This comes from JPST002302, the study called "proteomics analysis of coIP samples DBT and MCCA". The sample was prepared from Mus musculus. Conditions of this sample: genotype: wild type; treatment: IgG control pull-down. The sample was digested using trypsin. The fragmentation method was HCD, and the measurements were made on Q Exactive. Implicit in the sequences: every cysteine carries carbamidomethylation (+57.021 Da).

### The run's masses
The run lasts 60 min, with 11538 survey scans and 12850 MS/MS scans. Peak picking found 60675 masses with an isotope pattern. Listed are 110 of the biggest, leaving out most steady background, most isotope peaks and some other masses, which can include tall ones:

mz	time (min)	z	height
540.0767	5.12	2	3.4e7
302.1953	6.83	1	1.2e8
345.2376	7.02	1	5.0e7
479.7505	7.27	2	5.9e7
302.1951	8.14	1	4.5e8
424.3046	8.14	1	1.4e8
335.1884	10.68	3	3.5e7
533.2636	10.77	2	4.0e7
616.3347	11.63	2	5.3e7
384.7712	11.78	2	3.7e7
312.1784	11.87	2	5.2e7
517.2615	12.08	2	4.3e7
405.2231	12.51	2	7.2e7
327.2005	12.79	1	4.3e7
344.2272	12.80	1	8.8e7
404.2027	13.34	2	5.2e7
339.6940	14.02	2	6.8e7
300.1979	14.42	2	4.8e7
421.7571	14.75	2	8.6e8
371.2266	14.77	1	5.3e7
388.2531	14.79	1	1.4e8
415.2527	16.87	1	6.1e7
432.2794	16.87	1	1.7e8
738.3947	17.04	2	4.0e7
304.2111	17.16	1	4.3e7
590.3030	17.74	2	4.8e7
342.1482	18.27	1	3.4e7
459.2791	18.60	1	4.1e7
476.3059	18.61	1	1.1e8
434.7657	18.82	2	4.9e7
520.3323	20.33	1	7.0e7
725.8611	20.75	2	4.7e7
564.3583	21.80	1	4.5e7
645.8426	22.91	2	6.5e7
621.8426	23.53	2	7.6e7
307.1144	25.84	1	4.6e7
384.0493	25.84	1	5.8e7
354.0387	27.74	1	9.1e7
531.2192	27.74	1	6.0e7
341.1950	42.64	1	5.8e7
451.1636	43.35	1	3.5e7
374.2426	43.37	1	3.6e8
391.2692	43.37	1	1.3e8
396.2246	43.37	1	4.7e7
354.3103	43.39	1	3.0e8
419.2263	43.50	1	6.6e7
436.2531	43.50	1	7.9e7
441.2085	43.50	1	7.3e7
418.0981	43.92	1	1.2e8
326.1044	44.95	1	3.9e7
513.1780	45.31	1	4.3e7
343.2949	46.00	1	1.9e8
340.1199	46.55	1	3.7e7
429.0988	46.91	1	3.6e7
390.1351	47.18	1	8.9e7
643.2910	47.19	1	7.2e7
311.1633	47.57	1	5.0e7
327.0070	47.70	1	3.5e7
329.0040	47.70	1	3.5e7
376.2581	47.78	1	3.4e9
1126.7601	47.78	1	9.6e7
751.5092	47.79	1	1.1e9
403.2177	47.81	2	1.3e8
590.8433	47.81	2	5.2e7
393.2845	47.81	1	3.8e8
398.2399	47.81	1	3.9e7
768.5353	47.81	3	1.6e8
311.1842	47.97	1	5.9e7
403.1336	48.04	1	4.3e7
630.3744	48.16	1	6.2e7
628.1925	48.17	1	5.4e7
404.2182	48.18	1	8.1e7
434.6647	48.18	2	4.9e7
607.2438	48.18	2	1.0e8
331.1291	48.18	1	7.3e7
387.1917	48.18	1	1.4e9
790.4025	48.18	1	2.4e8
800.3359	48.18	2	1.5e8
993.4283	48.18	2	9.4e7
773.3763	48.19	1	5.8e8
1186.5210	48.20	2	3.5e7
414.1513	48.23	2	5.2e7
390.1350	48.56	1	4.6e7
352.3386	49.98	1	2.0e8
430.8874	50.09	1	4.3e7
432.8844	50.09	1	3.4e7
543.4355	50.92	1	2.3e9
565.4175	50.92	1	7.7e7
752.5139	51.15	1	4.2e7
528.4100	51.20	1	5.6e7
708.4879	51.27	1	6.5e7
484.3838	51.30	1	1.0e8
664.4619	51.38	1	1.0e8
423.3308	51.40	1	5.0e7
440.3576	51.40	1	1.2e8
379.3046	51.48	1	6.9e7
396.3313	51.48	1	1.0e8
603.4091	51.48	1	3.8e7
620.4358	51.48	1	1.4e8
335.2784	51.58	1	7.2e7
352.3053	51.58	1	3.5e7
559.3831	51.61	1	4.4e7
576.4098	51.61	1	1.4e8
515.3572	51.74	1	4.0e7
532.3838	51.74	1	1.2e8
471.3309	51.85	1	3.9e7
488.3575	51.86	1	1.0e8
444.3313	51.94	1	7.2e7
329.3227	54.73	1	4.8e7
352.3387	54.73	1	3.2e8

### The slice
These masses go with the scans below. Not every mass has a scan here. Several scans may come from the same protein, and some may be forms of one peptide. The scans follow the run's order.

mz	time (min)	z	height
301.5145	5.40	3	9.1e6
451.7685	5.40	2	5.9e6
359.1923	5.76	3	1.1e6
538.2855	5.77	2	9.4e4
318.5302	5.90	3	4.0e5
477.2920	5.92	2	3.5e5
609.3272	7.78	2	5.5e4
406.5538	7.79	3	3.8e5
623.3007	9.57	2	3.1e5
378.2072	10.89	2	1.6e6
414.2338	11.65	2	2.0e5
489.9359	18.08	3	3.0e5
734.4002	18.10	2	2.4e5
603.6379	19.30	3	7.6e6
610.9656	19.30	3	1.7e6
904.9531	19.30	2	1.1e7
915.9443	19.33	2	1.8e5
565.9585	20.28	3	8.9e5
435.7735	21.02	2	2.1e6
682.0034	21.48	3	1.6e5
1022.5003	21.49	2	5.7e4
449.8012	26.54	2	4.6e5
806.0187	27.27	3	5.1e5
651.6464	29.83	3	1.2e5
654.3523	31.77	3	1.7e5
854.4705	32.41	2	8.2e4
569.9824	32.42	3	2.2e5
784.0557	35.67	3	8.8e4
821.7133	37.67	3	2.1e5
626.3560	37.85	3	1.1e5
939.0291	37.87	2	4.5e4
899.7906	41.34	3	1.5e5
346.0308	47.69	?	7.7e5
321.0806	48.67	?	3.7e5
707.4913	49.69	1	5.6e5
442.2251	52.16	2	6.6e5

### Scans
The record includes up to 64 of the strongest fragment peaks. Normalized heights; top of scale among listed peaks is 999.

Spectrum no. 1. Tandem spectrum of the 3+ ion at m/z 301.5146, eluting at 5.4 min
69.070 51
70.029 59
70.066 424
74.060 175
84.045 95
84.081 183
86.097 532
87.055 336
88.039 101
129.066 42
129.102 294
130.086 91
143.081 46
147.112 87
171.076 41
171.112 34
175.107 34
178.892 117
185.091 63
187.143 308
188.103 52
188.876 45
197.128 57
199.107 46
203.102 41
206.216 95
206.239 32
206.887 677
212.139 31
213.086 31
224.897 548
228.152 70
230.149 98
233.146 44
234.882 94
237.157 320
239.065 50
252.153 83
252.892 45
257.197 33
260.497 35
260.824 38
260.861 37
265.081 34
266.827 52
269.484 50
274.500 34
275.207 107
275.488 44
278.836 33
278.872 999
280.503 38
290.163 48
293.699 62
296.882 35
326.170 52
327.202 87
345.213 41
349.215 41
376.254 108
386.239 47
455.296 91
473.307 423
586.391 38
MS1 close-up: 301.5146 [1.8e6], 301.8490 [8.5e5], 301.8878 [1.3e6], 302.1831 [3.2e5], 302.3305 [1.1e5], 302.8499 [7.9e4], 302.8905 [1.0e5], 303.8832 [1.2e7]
Peaks accounted for:
147.112 → y1
74.060 → y1++
275.207 → y2
376.254 → y3
473.307 → y4
237.157 → y4++
586.391 → y5
293.699 → y5++
129.102 → y1-H2O
130.086 → y1-NH3
257.197 → y2-H2O
455.296 → y4-H2O
228.152 → y4-H2O++
87.055 → a1
188.103 → a2
327.202 → int. PTK
70.066 → imm P
84.081 → imm K-NH3
86.097 → imm L/I
Call: NTTIPTKK (0.99)

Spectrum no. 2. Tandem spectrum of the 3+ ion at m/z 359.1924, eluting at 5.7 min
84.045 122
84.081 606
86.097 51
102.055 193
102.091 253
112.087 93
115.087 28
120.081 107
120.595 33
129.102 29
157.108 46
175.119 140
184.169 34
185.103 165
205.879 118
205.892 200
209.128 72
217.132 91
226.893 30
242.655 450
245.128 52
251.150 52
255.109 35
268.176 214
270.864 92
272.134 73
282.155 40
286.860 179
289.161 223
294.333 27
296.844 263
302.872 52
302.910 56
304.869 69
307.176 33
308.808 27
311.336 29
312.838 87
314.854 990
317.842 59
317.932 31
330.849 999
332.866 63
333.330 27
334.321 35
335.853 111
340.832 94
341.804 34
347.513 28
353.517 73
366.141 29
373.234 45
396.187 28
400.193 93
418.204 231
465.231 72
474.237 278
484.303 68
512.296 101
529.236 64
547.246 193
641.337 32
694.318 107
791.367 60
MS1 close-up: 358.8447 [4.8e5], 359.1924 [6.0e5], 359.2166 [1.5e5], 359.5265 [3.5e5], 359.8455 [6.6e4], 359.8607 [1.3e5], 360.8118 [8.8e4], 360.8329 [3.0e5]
Peaks accounted for:
175.119 → y1
289.161 → y2
418.204 → y3
547.246 → y4
694.318 → y5
791.367 → y6
396.187 → y6++
474.237 → y7++
157.108 → y1-H2O
272.134 → y2-NH3
400.193 → y3-H2O
529.236 → y4-H2O
465.231 → y7-H2O++
268.176 → b2-NH3
512.296 → b4-NH3
641.337 → b5-NH3
353.517 → prec-NH3+++
84.045 → imm E-H2O
84.081 → imm K-NH3
102.055 → imm E
112.087 → imm R-NH3
120.081 → imm F
Call: KRPFEENR (0.99)

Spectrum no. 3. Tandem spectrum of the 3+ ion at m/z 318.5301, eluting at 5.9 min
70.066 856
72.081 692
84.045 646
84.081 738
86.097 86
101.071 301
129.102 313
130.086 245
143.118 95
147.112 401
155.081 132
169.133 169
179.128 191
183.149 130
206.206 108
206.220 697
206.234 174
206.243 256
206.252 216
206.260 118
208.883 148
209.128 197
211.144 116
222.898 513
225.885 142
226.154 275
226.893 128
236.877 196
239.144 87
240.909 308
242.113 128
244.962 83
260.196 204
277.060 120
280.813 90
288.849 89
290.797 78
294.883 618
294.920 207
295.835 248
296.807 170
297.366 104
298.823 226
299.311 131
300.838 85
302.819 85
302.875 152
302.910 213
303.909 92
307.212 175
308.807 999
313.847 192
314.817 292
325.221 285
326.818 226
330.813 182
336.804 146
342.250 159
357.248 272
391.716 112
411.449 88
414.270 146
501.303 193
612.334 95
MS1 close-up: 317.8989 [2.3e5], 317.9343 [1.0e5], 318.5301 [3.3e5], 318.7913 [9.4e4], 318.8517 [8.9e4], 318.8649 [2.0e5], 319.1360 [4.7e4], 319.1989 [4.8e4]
Peaks accounted for:
147.112 → y1
260.196 → y2
357.248 → y3
179.128 → y3++
414.270 → y4
501.303 → y5
226.154 → b2
325.221 → b3
129.102 → y1-H2O
130.086 → y1-NH3
612.334 → y6-NH3
209.128 → b2-NH3
307.212 → b3-H2O
242.113 → int. SGP
70.066 → imm P
72.081 → imm V
84.045 → imm Q-NH3
84.081 → imm K-NH3
86.097 → imm L/I
101.071 → imm Q
Call: KPVQSGPLK (0.99)

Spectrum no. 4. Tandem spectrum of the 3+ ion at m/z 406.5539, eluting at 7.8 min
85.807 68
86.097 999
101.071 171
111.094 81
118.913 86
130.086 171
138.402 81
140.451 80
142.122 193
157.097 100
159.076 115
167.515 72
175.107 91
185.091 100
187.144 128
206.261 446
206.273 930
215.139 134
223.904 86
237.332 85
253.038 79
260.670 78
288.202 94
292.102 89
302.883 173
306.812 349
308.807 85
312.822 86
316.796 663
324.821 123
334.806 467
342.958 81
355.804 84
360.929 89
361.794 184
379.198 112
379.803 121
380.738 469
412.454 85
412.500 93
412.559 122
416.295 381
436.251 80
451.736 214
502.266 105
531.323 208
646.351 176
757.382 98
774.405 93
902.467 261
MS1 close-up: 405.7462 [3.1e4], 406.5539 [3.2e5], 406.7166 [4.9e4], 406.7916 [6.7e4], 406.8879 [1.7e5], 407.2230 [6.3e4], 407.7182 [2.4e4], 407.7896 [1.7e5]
Peaks accounted for:
416.295 → y3
531.323 → y4
646.351 → y5
774.405 → y6
902.467 → y8
451.736 → y8++
215.139 → b2
130.086 → y1-NH3
757.382 → y6-NH3
379.198 → y6-NH3++
187.144 → a2
86.097 → imm L/I
101.071 → imm Q
Call: ITTGAQDDLRK (0.99)

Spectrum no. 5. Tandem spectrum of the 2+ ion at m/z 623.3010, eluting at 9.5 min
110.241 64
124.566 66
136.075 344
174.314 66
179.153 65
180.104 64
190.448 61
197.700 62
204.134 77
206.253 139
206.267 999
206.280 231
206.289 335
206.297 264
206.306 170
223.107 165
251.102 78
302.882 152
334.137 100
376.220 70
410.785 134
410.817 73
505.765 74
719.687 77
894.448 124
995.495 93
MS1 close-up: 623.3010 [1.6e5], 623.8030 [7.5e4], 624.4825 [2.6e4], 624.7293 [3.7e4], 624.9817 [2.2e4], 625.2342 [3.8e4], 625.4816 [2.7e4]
Peaks accounted for:
204.134 → y2
376.220 → y4
894.448 → y10
995.495 → y11
251.102 → b2
334.137 → b3-H2O
223.107 → a2
136.075 → imm Y
Call: YSTSSSSGLTAGK (0.90)

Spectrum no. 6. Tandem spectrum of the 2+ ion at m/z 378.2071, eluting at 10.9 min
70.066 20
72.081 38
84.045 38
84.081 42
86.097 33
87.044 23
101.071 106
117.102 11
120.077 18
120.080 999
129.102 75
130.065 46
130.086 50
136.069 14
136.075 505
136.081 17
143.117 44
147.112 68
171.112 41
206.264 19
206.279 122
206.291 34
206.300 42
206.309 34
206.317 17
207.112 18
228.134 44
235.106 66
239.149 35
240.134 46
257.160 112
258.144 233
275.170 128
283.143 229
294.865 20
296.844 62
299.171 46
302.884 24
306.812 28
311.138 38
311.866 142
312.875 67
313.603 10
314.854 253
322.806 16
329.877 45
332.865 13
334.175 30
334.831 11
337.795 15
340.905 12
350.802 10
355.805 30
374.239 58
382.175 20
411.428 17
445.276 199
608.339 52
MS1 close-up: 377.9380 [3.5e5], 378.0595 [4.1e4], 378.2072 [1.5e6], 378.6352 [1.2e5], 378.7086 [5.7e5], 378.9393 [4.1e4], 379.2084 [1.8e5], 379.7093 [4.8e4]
Peaks accounted for:
147.112 → y1
275.170 → y2
374.239 → y3
382.175 → b4
129.102 → y1-H2O
130.086 → y1-NH3
257.160 → y2-H2O
258.144 → y2-NH3
84.045 → a1
72.081 → imm V
84.081 → imm K-NH3
101.071 → imm Q
Call: [-17.0265]-QVNGVQK (0.35) or other (0.65)

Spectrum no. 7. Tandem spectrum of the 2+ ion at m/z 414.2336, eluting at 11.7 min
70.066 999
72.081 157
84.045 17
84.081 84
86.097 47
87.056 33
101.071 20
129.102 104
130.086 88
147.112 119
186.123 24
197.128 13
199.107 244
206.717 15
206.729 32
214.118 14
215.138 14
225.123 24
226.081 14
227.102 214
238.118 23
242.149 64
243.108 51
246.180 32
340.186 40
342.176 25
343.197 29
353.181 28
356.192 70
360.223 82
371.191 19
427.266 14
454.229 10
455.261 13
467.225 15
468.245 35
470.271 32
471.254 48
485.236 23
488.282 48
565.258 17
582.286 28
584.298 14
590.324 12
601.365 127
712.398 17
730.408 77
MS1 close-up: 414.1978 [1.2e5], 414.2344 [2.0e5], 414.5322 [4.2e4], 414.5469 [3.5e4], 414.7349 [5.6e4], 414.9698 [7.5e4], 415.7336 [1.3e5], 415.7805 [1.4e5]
Peaks accounted for:
147.112 → y1
246.180 → y2
360.223 → y4
371.191 → b3
468.245 → b4
582.286 → b6
129.102 → y1-H2O
130.086 → y1-NH3
225.123 → b2-H2O
353.181 → b3-H2O
565.258 → b6-NH3
215.138 → a2
343.197 → a3
214.118 → int. GGV
242.149 → int. LQ
70.066 → imm P
72.081 → imm V
84.045 → imm E-H2O
84.081 → imm K-NH3
86.097 → imm L/I
101.071 → imm Q
Call: ELQPGGVK (0.95)

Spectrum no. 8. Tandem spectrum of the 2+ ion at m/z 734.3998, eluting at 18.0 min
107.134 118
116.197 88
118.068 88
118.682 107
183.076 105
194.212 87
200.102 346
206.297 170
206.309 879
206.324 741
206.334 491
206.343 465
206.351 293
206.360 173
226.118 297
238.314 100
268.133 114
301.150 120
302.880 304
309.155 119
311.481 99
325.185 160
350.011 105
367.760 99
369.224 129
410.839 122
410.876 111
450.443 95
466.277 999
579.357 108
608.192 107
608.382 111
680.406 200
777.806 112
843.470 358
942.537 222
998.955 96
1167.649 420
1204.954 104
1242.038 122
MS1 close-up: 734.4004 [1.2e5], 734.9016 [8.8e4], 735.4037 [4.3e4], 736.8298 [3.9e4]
Peaks accounted for:
369.224 → y3
466.277 → y4
579.357 → y5
680.406 → y6
843.470 → y7
942.537 → y8
1167.649 → y10
200.102 → b2
301.150 → b3
183.076 → b2-NH3
325.185 → int. PQV
Call: AQTPQVYTIPPPR (0.99)

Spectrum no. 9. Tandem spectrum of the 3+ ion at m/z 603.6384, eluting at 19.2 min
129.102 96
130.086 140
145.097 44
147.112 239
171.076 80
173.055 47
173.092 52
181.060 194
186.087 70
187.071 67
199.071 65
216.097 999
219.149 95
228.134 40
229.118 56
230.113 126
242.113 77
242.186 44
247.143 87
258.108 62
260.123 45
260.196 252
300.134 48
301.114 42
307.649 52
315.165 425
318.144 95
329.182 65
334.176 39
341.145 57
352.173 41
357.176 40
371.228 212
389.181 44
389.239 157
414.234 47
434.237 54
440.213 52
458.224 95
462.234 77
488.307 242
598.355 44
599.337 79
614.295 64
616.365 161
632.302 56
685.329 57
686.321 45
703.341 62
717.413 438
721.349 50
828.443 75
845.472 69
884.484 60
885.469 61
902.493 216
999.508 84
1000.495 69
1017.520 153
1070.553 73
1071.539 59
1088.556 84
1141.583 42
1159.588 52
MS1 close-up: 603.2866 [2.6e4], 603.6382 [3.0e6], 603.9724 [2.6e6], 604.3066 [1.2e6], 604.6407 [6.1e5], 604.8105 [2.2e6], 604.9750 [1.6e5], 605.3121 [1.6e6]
Peaks accounted for:
147.112 → y1
260.196 → y2
389.239 → y3
488.307 → y4
616.365 → y5
717.413 → y6
845.472 → y7
902.493 → y8
1017.520 → y9
1088.556 → y10
1159.588 → y11
216.097 → b2
315.165 → b3
462.234 → b4
721.349 → b7
129.102 → y1-H2O
130.086 → y1-NH3
242.186 → y2-H2O
371.228 → y3-H2O
598.355 → y5-H2O
599.337 → y5-NH3
828.443 → y7-NH3
414.234 → y7-H2O++
884.484 → y8-H2O
885.469 → y8-NH3
999.508 → y9-H2O
1000.495 → y9-NH3
1070.553 → y10-H2O
1071.539 → y10-NH3
1141.583 → y11-H2O
199.071 → b2-NH3
632.302 → b6-H2O
703.341 → b7-H2O
434.237 → a4
145.097 → int. TA-CO
173.055 → int. DG
173.092 → int. TA
186.087 → int. GQ
187.071 → int. AD
219.149 → int. VF-CO
228.134 → int. QV
229.118 → int. VE
230.113 → int. QT
242.113 → int. STA-H2O
247.143 → int. VF
258.108 → int. AAD
260.123 → int. STA
301.114 → int. DGQ
329.182 → int. TQV
334.176 → int. VFS
357.176 → int. QVE
458.224 → int. TQVE
Call: SQVFSTAADGQTQVEIK (0.99)

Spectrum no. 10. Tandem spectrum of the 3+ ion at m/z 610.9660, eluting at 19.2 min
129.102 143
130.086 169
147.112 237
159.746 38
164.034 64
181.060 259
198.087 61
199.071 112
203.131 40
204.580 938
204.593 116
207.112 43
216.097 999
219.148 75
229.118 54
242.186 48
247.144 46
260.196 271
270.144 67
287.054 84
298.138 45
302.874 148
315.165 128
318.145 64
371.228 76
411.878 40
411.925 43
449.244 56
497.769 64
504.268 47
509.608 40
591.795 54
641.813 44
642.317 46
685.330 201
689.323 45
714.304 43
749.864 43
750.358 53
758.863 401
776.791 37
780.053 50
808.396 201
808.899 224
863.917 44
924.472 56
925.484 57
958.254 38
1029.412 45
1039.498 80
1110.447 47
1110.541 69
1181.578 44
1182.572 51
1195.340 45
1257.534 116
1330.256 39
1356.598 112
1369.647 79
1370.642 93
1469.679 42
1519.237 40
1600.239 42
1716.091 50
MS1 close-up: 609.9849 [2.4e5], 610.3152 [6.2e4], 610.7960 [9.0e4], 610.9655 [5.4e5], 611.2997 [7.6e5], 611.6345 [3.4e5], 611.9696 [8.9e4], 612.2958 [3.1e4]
Relative to scan 9, this peptide measures about 21.98 Da heavier. Recurring here: that scan's b2, b3, y1 and y2. Moved by the same mass: scan 9's y8 to 924.472, y9 to 1039.498, y10 to 1110.541, y11 to 1181.578.
Peaks accounted for:
147.112 → y1
260.196 → y2
924.472 → y8
1039.498 → y9
1110.541 → y10
1181.578 → y11
641.813 → y12++
1369.647 → y13
685.330 → y13++
758.863 → y14++
808.396 → y15++
216.097 → b2
315.165 → b3
129.102 → y1-H2O
130.086 → y1-NH3
242.186 → y2-H2O
749.864 → y14-H2O++
750.358 → y14-NH3++
863.917 → y16-NH3++
198.087 → b2-H2O
199.071 → b2-NH3
298.138 → b3-NH3
219.148 → int. VF-CO
247.144 → int. VF
642.317 → y12++ M+1
808.899 → y15++ M+1
925.484 → y8 M+1
1182.572 → y11 M+1
1370.642 → y13 M+1
Call: SQVFSTAADGQTQVEIK with a sodium ion in place of a proton (+21.982 Da) (unlocalised) (0.90)

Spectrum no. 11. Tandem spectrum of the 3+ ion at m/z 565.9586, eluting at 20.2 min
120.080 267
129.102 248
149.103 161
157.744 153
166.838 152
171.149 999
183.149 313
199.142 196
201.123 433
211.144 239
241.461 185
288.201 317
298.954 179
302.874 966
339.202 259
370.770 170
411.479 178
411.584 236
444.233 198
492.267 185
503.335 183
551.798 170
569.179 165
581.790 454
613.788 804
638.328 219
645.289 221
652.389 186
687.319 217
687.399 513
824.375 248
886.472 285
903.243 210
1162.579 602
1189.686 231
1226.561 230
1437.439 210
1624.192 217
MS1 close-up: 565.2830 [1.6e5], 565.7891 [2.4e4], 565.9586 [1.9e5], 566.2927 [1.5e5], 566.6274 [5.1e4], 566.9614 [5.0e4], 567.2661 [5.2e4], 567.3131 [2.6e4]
Peaks accounted for: no assignments
Call: none found

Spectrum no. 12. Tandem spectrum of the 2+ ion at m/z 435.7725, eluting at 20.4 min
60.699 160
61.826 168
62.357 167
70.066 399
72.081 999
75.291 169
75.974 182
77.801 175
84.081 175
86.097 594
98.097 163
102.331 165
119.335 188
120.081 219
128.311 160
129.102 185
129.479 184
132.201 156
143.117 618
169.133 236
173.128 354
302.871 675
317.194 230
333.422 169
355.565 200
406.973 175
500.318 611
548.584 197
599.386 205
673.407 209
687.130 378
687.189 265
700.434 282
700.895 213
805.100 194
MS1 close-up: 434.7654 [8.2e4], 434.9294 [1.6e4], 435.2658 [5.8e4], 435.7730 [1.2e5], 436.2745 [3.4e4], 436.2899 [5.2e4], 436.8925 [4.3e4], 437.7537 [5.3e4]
Peaks accounted for: no assignments
Call: unidentified

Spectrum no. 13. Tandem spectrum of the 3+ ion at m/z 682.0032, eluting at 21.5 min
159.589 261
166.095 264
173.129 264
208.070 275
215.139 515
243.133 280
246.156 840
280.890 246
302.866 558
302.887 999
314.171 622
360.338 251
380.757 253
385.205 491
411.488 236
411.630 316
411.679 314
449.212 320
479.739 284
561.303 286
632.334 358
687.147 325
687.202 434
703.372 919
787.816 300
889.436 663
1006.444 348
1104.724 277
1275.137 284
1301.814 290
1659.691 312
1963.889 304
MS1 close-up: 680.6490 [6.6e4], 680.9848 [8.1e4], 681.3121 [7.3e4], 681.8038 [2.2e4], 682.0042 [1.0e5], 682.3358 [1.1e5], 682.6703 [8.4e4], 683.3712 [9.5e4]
Peaks accounted for:
246.156 → y2
561.303 → y5
632.334 → y6
703.372 → y7
889.436 → y9
243.133 → b2
314.171 → b3
385.205 → b4
215.139 → a2
Call: LEAAVAQSEQQGEAALSDAR (0.90)

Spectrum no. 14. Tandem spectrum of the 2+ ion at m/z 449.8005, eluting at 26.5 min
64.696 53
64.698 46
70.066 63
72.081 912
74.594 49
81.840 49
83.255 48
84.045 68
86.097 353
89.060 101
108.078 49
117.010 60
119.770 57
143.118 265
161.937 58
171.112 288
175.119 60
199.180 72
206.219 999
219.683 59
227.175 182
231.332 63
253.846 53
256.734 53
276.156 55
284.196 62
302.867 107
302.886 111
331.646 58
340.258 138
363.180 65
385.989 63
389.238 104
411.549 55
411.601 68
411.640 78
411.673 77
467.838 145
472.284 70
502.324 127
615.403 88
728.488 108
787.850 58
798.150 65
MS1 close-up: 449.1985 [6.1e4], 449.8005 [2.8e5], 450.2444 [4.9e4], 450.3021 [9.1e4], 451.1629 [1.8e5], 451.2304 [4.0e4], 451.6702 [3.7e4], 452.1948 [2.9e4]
Peaks accounted for:
276.156 → y2
389.238 → y3
502.324 → y4
615.403 → y5
728.488 → y6
171.112 → b2
284.196 → b3
143.118 → a2
199.180 → int. LL-CO
227.175 → int. LL
340.258 → int. LLL
72.081 → imm V
84.045 → imm E-H2O
86.097 → imm L/I
Call: VALLLLEK (0.70) or other (0.30)

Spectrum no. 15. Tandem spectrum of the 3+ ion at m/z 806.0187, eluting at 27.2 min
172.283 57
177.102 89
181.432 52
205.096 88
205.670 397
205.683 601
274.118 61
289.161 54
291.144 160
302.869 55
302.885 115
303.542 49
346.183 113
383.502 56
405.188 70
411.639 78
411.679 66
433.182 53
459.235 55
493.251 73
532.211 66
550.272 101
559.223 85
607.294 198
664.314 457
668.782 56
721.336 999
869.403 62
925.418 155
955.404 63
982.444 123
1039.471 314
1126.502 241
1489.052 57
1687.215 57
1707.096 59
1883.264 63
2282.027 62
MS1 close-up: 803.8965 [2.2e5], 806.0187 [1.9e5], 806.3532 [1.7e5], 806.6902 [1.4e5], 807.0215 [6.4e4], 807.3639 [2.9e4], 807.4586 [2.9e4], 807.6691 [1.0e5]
Peaks accounted for: no assignments
Call: no reliable match

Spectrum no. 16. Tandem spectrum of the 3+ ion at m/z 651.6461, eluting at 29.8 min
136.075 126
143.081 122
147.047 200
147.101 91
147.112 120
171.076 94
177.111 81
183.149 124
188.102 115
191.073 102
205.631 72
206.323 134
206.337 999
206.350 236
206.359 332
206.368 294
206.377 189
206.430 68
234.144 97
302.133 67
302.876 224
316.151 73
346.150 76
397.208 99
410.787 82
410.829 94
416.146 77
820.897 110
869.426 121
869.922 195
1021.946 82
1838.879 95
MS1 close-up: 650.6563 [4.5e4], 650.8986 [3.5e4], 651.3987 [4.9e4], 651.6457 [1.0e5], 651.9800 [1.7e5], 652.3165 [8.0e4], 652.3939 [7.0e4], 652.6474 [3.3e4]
Peaks accounted for:
147.112 → y1
234.144 → y2
397.208 → y3
820.897 → y14++
869.426 → y15++
1838.879 → y16
188.102 → a2
136.075 → imm Y
869.922 → y15++ M+1
Call: NTPPILDSDGTYFLYSK with a sodium ion in place of a proton (+21.982 Da); the site is not settled (0.40) or other (0.60)

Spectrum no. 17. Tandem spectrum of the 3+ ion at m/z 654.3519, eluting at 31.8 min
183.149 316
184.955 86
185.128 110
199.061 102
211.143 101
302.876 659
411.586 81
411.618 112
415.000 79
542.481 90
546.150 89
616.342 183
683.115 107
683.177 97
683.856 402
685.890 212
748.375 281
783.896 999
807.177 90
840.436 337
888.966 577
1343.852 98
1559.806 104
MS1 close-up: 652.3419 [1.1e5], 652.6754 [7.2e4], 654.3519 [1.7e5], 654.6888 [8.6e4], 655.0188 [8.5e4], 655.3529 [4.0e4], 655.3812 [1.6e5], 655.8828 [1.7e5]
Peaks accounted for:
683.856 → y12++
748.375 → y13++
783.896 → y14++
840.436 → y15++
888.966 → y16++
185.128 → b2
183.149 → int. PL-CO
211.143 → int. PL
Call: IAPLAEGALPYNLAELQR with a sodium ion in place of a proton (+21.982 Da); the site is not settled (0.40) or other (0.60)

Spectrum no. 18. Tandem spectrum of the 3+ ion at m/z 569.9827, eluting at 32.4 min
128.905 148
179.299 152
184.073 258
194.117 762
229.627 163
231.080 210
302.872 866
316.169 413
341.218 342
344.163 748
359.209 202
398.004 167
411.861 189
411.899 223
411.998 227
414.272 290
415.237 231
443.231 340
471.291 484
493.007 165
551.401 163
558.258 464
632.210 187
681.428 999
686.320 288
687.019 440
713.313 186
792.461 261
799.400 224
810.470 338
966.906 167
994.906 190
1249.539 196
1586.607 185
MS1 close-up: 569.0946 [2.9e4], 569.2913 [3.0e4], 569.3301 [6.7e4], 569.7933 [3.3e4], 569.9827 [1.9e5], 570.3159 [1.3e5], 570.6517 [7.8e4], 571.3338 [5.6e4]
Peaks accounted for:
414.272 → y4
471.291 → y5
681.428 → y7
341.218 → y7++
810.470 → y8
231.080 → b2
344.163 → b3
443.231 → b4
558.258 → b5
686.320 → b6
799.400 → b7
792.461 → y8-H2O
316.169 → a3
415.237 → a4
Call: [+42.0106]-MGLVDQLVEPLGPGIK (0.90)

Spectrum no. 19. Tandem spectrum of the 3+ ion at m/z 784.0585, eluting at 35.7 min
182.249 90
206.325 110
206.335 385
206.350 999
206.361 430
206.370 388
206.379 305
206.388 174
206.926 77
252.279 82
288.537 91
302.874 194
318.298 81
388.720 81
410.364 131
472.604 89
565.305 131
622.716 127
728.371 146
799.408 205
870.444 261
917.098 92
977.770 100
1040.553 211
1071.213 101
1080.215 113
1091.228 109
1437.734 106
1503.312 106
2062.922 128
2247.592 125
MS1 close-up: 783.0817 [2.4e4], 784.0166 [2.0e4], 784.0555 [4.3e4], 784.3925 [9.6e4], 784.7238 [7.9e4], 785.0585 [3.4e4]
Peaks accounted for:
565.305 → y5
728.371 → y6
799.408 → y7
870.444 → y8
1040.553 → y10
Call: LAACFLDSM[+15.9949]ATLGLAAYGYGIR (0.90)

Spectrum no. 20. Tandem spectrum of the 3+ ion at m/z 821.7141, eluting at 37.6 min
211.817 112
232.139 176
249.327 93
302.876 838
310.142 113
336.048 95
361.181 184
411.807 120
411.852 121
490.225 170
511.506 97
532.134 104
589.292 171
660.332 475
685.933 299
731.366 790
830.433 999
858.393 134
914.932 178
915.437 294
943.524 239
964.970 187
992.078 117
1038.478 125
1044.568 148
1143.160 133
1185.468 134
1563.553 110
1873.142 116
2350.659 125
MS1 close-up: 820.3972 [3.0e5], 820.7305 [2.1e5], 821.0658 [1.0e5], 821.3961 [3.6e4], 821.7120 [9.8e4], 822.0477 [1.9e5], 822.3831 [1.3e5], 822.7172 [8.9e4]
Peaks accounted for:
232.139 → y2
361.181 → y3
490.225 → y4
589.292 → y5
660.332 → y6
731.366 → y7
830.433 → y8
943.524 → y9
1044.568 → y10
858.393 → y16++
914.932 → y17++
1185.468 → b11
915.437 → y17++ M+1
Call: TASEM[+15.9949]VLADDNFSTIVAAVEEGR and a sodium ion in place of a proton (+21.982 Da), position not fixed by the fragments (0.90)

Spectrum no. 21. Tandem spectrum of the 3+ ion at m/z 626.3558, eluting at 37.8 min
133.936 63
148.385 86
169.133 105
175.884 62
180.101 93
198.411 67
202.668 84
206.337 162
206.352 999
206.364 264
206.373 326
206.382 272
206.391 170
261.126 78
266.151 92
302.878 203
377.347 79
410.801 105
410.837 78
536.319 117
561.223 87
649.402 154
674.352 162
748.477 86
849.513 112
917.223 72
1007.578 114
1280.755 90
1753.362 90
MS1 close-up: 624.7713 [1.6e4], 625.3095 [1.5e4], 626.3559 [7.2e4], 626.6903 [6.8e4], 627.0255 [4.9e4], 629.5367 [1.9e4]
Peaks accounted for:
536.319 → y4
649.402 → y5
748.477 → y6
849.513 → y7
1007.578 → y9
261.126 → b2
674.352 → b7
Call: LM[+15.9949]ITGAAPVSATVLTFLR (0.90)

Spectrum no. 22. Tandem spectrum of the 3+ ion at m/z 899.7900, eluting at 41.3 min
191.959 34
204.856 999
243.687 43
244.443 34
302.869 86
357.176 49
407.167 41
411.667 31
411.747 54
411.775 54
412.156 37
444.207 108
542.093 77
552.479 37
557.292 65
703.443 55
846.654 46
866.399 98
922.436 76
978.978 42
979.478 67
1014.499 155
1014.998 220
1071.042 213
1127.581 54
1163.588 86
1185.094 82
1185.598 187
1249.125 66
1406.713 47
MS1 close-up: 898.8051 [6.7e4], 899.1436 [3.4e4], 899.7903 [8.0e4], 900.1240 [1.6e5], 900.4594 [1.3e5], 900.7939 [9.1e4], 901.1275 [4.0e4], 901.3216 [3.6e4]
Peaks accounted for:
978.978 → y16++
1014.499 → y17++
1071.042 → y18++
1127.581 → y19++
357.176 → b3
444.207 → b4
557.292 → b5
979.478 → y16++ M+1
1014.998 → y17++ M+1
Call: NLESLLATNRDKEFQSHLTSHEK (0.60) or other (0.40)

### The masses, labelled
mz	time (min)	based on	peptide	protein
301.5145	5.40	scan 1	NTTIPTKK	Hspa9
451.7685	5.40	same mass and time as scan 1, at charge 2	NTTIPTKK	Hspa9
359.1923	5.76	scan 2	KRPFEENR	Hnrnpul1
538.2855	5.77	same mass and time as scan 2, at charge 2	KRPFEENR	Hnrnpul1
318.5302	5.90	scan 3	KPVQSGPLK	Immt
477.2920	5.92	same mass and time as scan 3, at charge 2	KPVQSGPLK	Immt
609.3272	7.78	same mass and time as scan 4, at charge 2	ITTGAQDDLRK	Afg3l2 (or a close relative)
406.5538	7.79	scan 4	ITTGAQDDLRK	Afg3l2 (or a close relative)
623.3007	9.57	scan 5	YSTSSSSGLTAGK	Immt
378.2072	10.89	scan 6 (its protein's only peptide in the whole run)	[-17.0265]-QVNGVQK (only a guess)	Atoh1, if the peptide is right (rests on one peptide)
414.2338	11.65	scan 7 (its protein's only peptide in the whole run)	ELQPGGVK	Ank3 (rests on one peptide)
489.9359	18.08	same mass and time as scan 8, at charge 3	AQTPQVYTIPPPR	Ig gamma-3 chain C region (P03987)
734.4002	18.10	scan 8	AQTPQVYTIPPPR	Ig gamma-3 chain C region (P03987)
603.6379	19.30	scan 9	SQVFSTAADGQTQVEIK	Hspa9
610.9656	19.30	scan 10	SQVFSTAADGQTQVEIK plus a sodium ion in place of a proton (+21.982 Da), site not determined	Hspa9
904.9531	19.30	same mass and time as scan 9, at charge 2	SQVFSTAADGQTQVEIK	Hspa9
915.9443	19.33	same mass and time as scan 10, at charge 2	SQVFSTAADGQTQVEIK with a sodium ion in place of a proton (+21.982 Da); the site is not settled	Hspa9
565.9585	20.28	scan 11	unknown	-
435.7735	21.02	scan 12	unknown	-
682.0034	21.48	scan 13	LEAAVAQSEQQGEAALSDAR	-
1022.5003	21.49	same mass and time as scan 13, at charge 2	LEAAVAQSEQQGEAALSDAR	-
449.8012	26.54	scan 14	VALLLLEK (uncertain)	Afg3l2 (or a close relative), if the peptide is right
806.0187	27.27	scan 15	unknown	-
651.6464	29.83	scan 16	NTPPILDSDGTYFLYSK plus a sodium ion in place of a proton (+21.982 Da), site not determined (only a guess)	Ig gamma-3 chain C region (P03987), if the peptide is right
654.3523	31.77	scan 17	IAPLAEGALPYNLAELQR + a sodium ion in place of a proton (+21.982 Da) (site open) (only a guess)	Slc25a12, if the peptide is right
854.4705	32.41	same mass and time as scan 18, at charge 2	[+42.0106]-MGLVDQLVEPLGPGIK	Hadha
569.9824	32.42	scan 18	[+42.0106]-MGLVDQLVEPLGPGIK	Hadha
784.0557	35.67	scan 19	LAACFLDSM[+15.9949]ATLGLAAYGYGIR	Pygm (or a close relative)
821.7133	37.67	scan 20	TASEM[+15.9949]VLADDNFSTIVAAVEEGR, carrying a sodium ion in place of a proton (+21.982 Da) at an undetermined site	Atp2a2 (or a close relative)
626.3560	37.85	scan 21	LM[+15.9949]ITGAAPVSATVLTFLR	Acsl1
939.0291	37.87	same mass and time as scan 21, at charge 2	LM[+15.9949]ITGAAPVSATVLTFLR	Acsl1
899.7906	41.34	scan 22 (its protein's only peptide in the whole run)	NLESLLATNRDKEFQSHLTSHEK (uncertain)	Cep135, if the peptide is right (rests on one peptide)
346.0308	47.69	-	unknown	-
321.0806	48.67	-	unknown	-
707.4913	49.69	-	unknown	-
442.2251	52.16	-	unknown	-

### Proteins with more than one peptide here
- Scans 1, 9 and 10: 2 peptides of Stress-70 protein, mitochondrial (Hspa9, P38647). These scans cover residues 461-485 of its 679 residues.
- Scans 3 and 5: 2 peptides of MICOS complex subunit Mic60 (Immt, Q8CAQ8). These scans cover residues 33-45 and 102-110 of its 757 residues.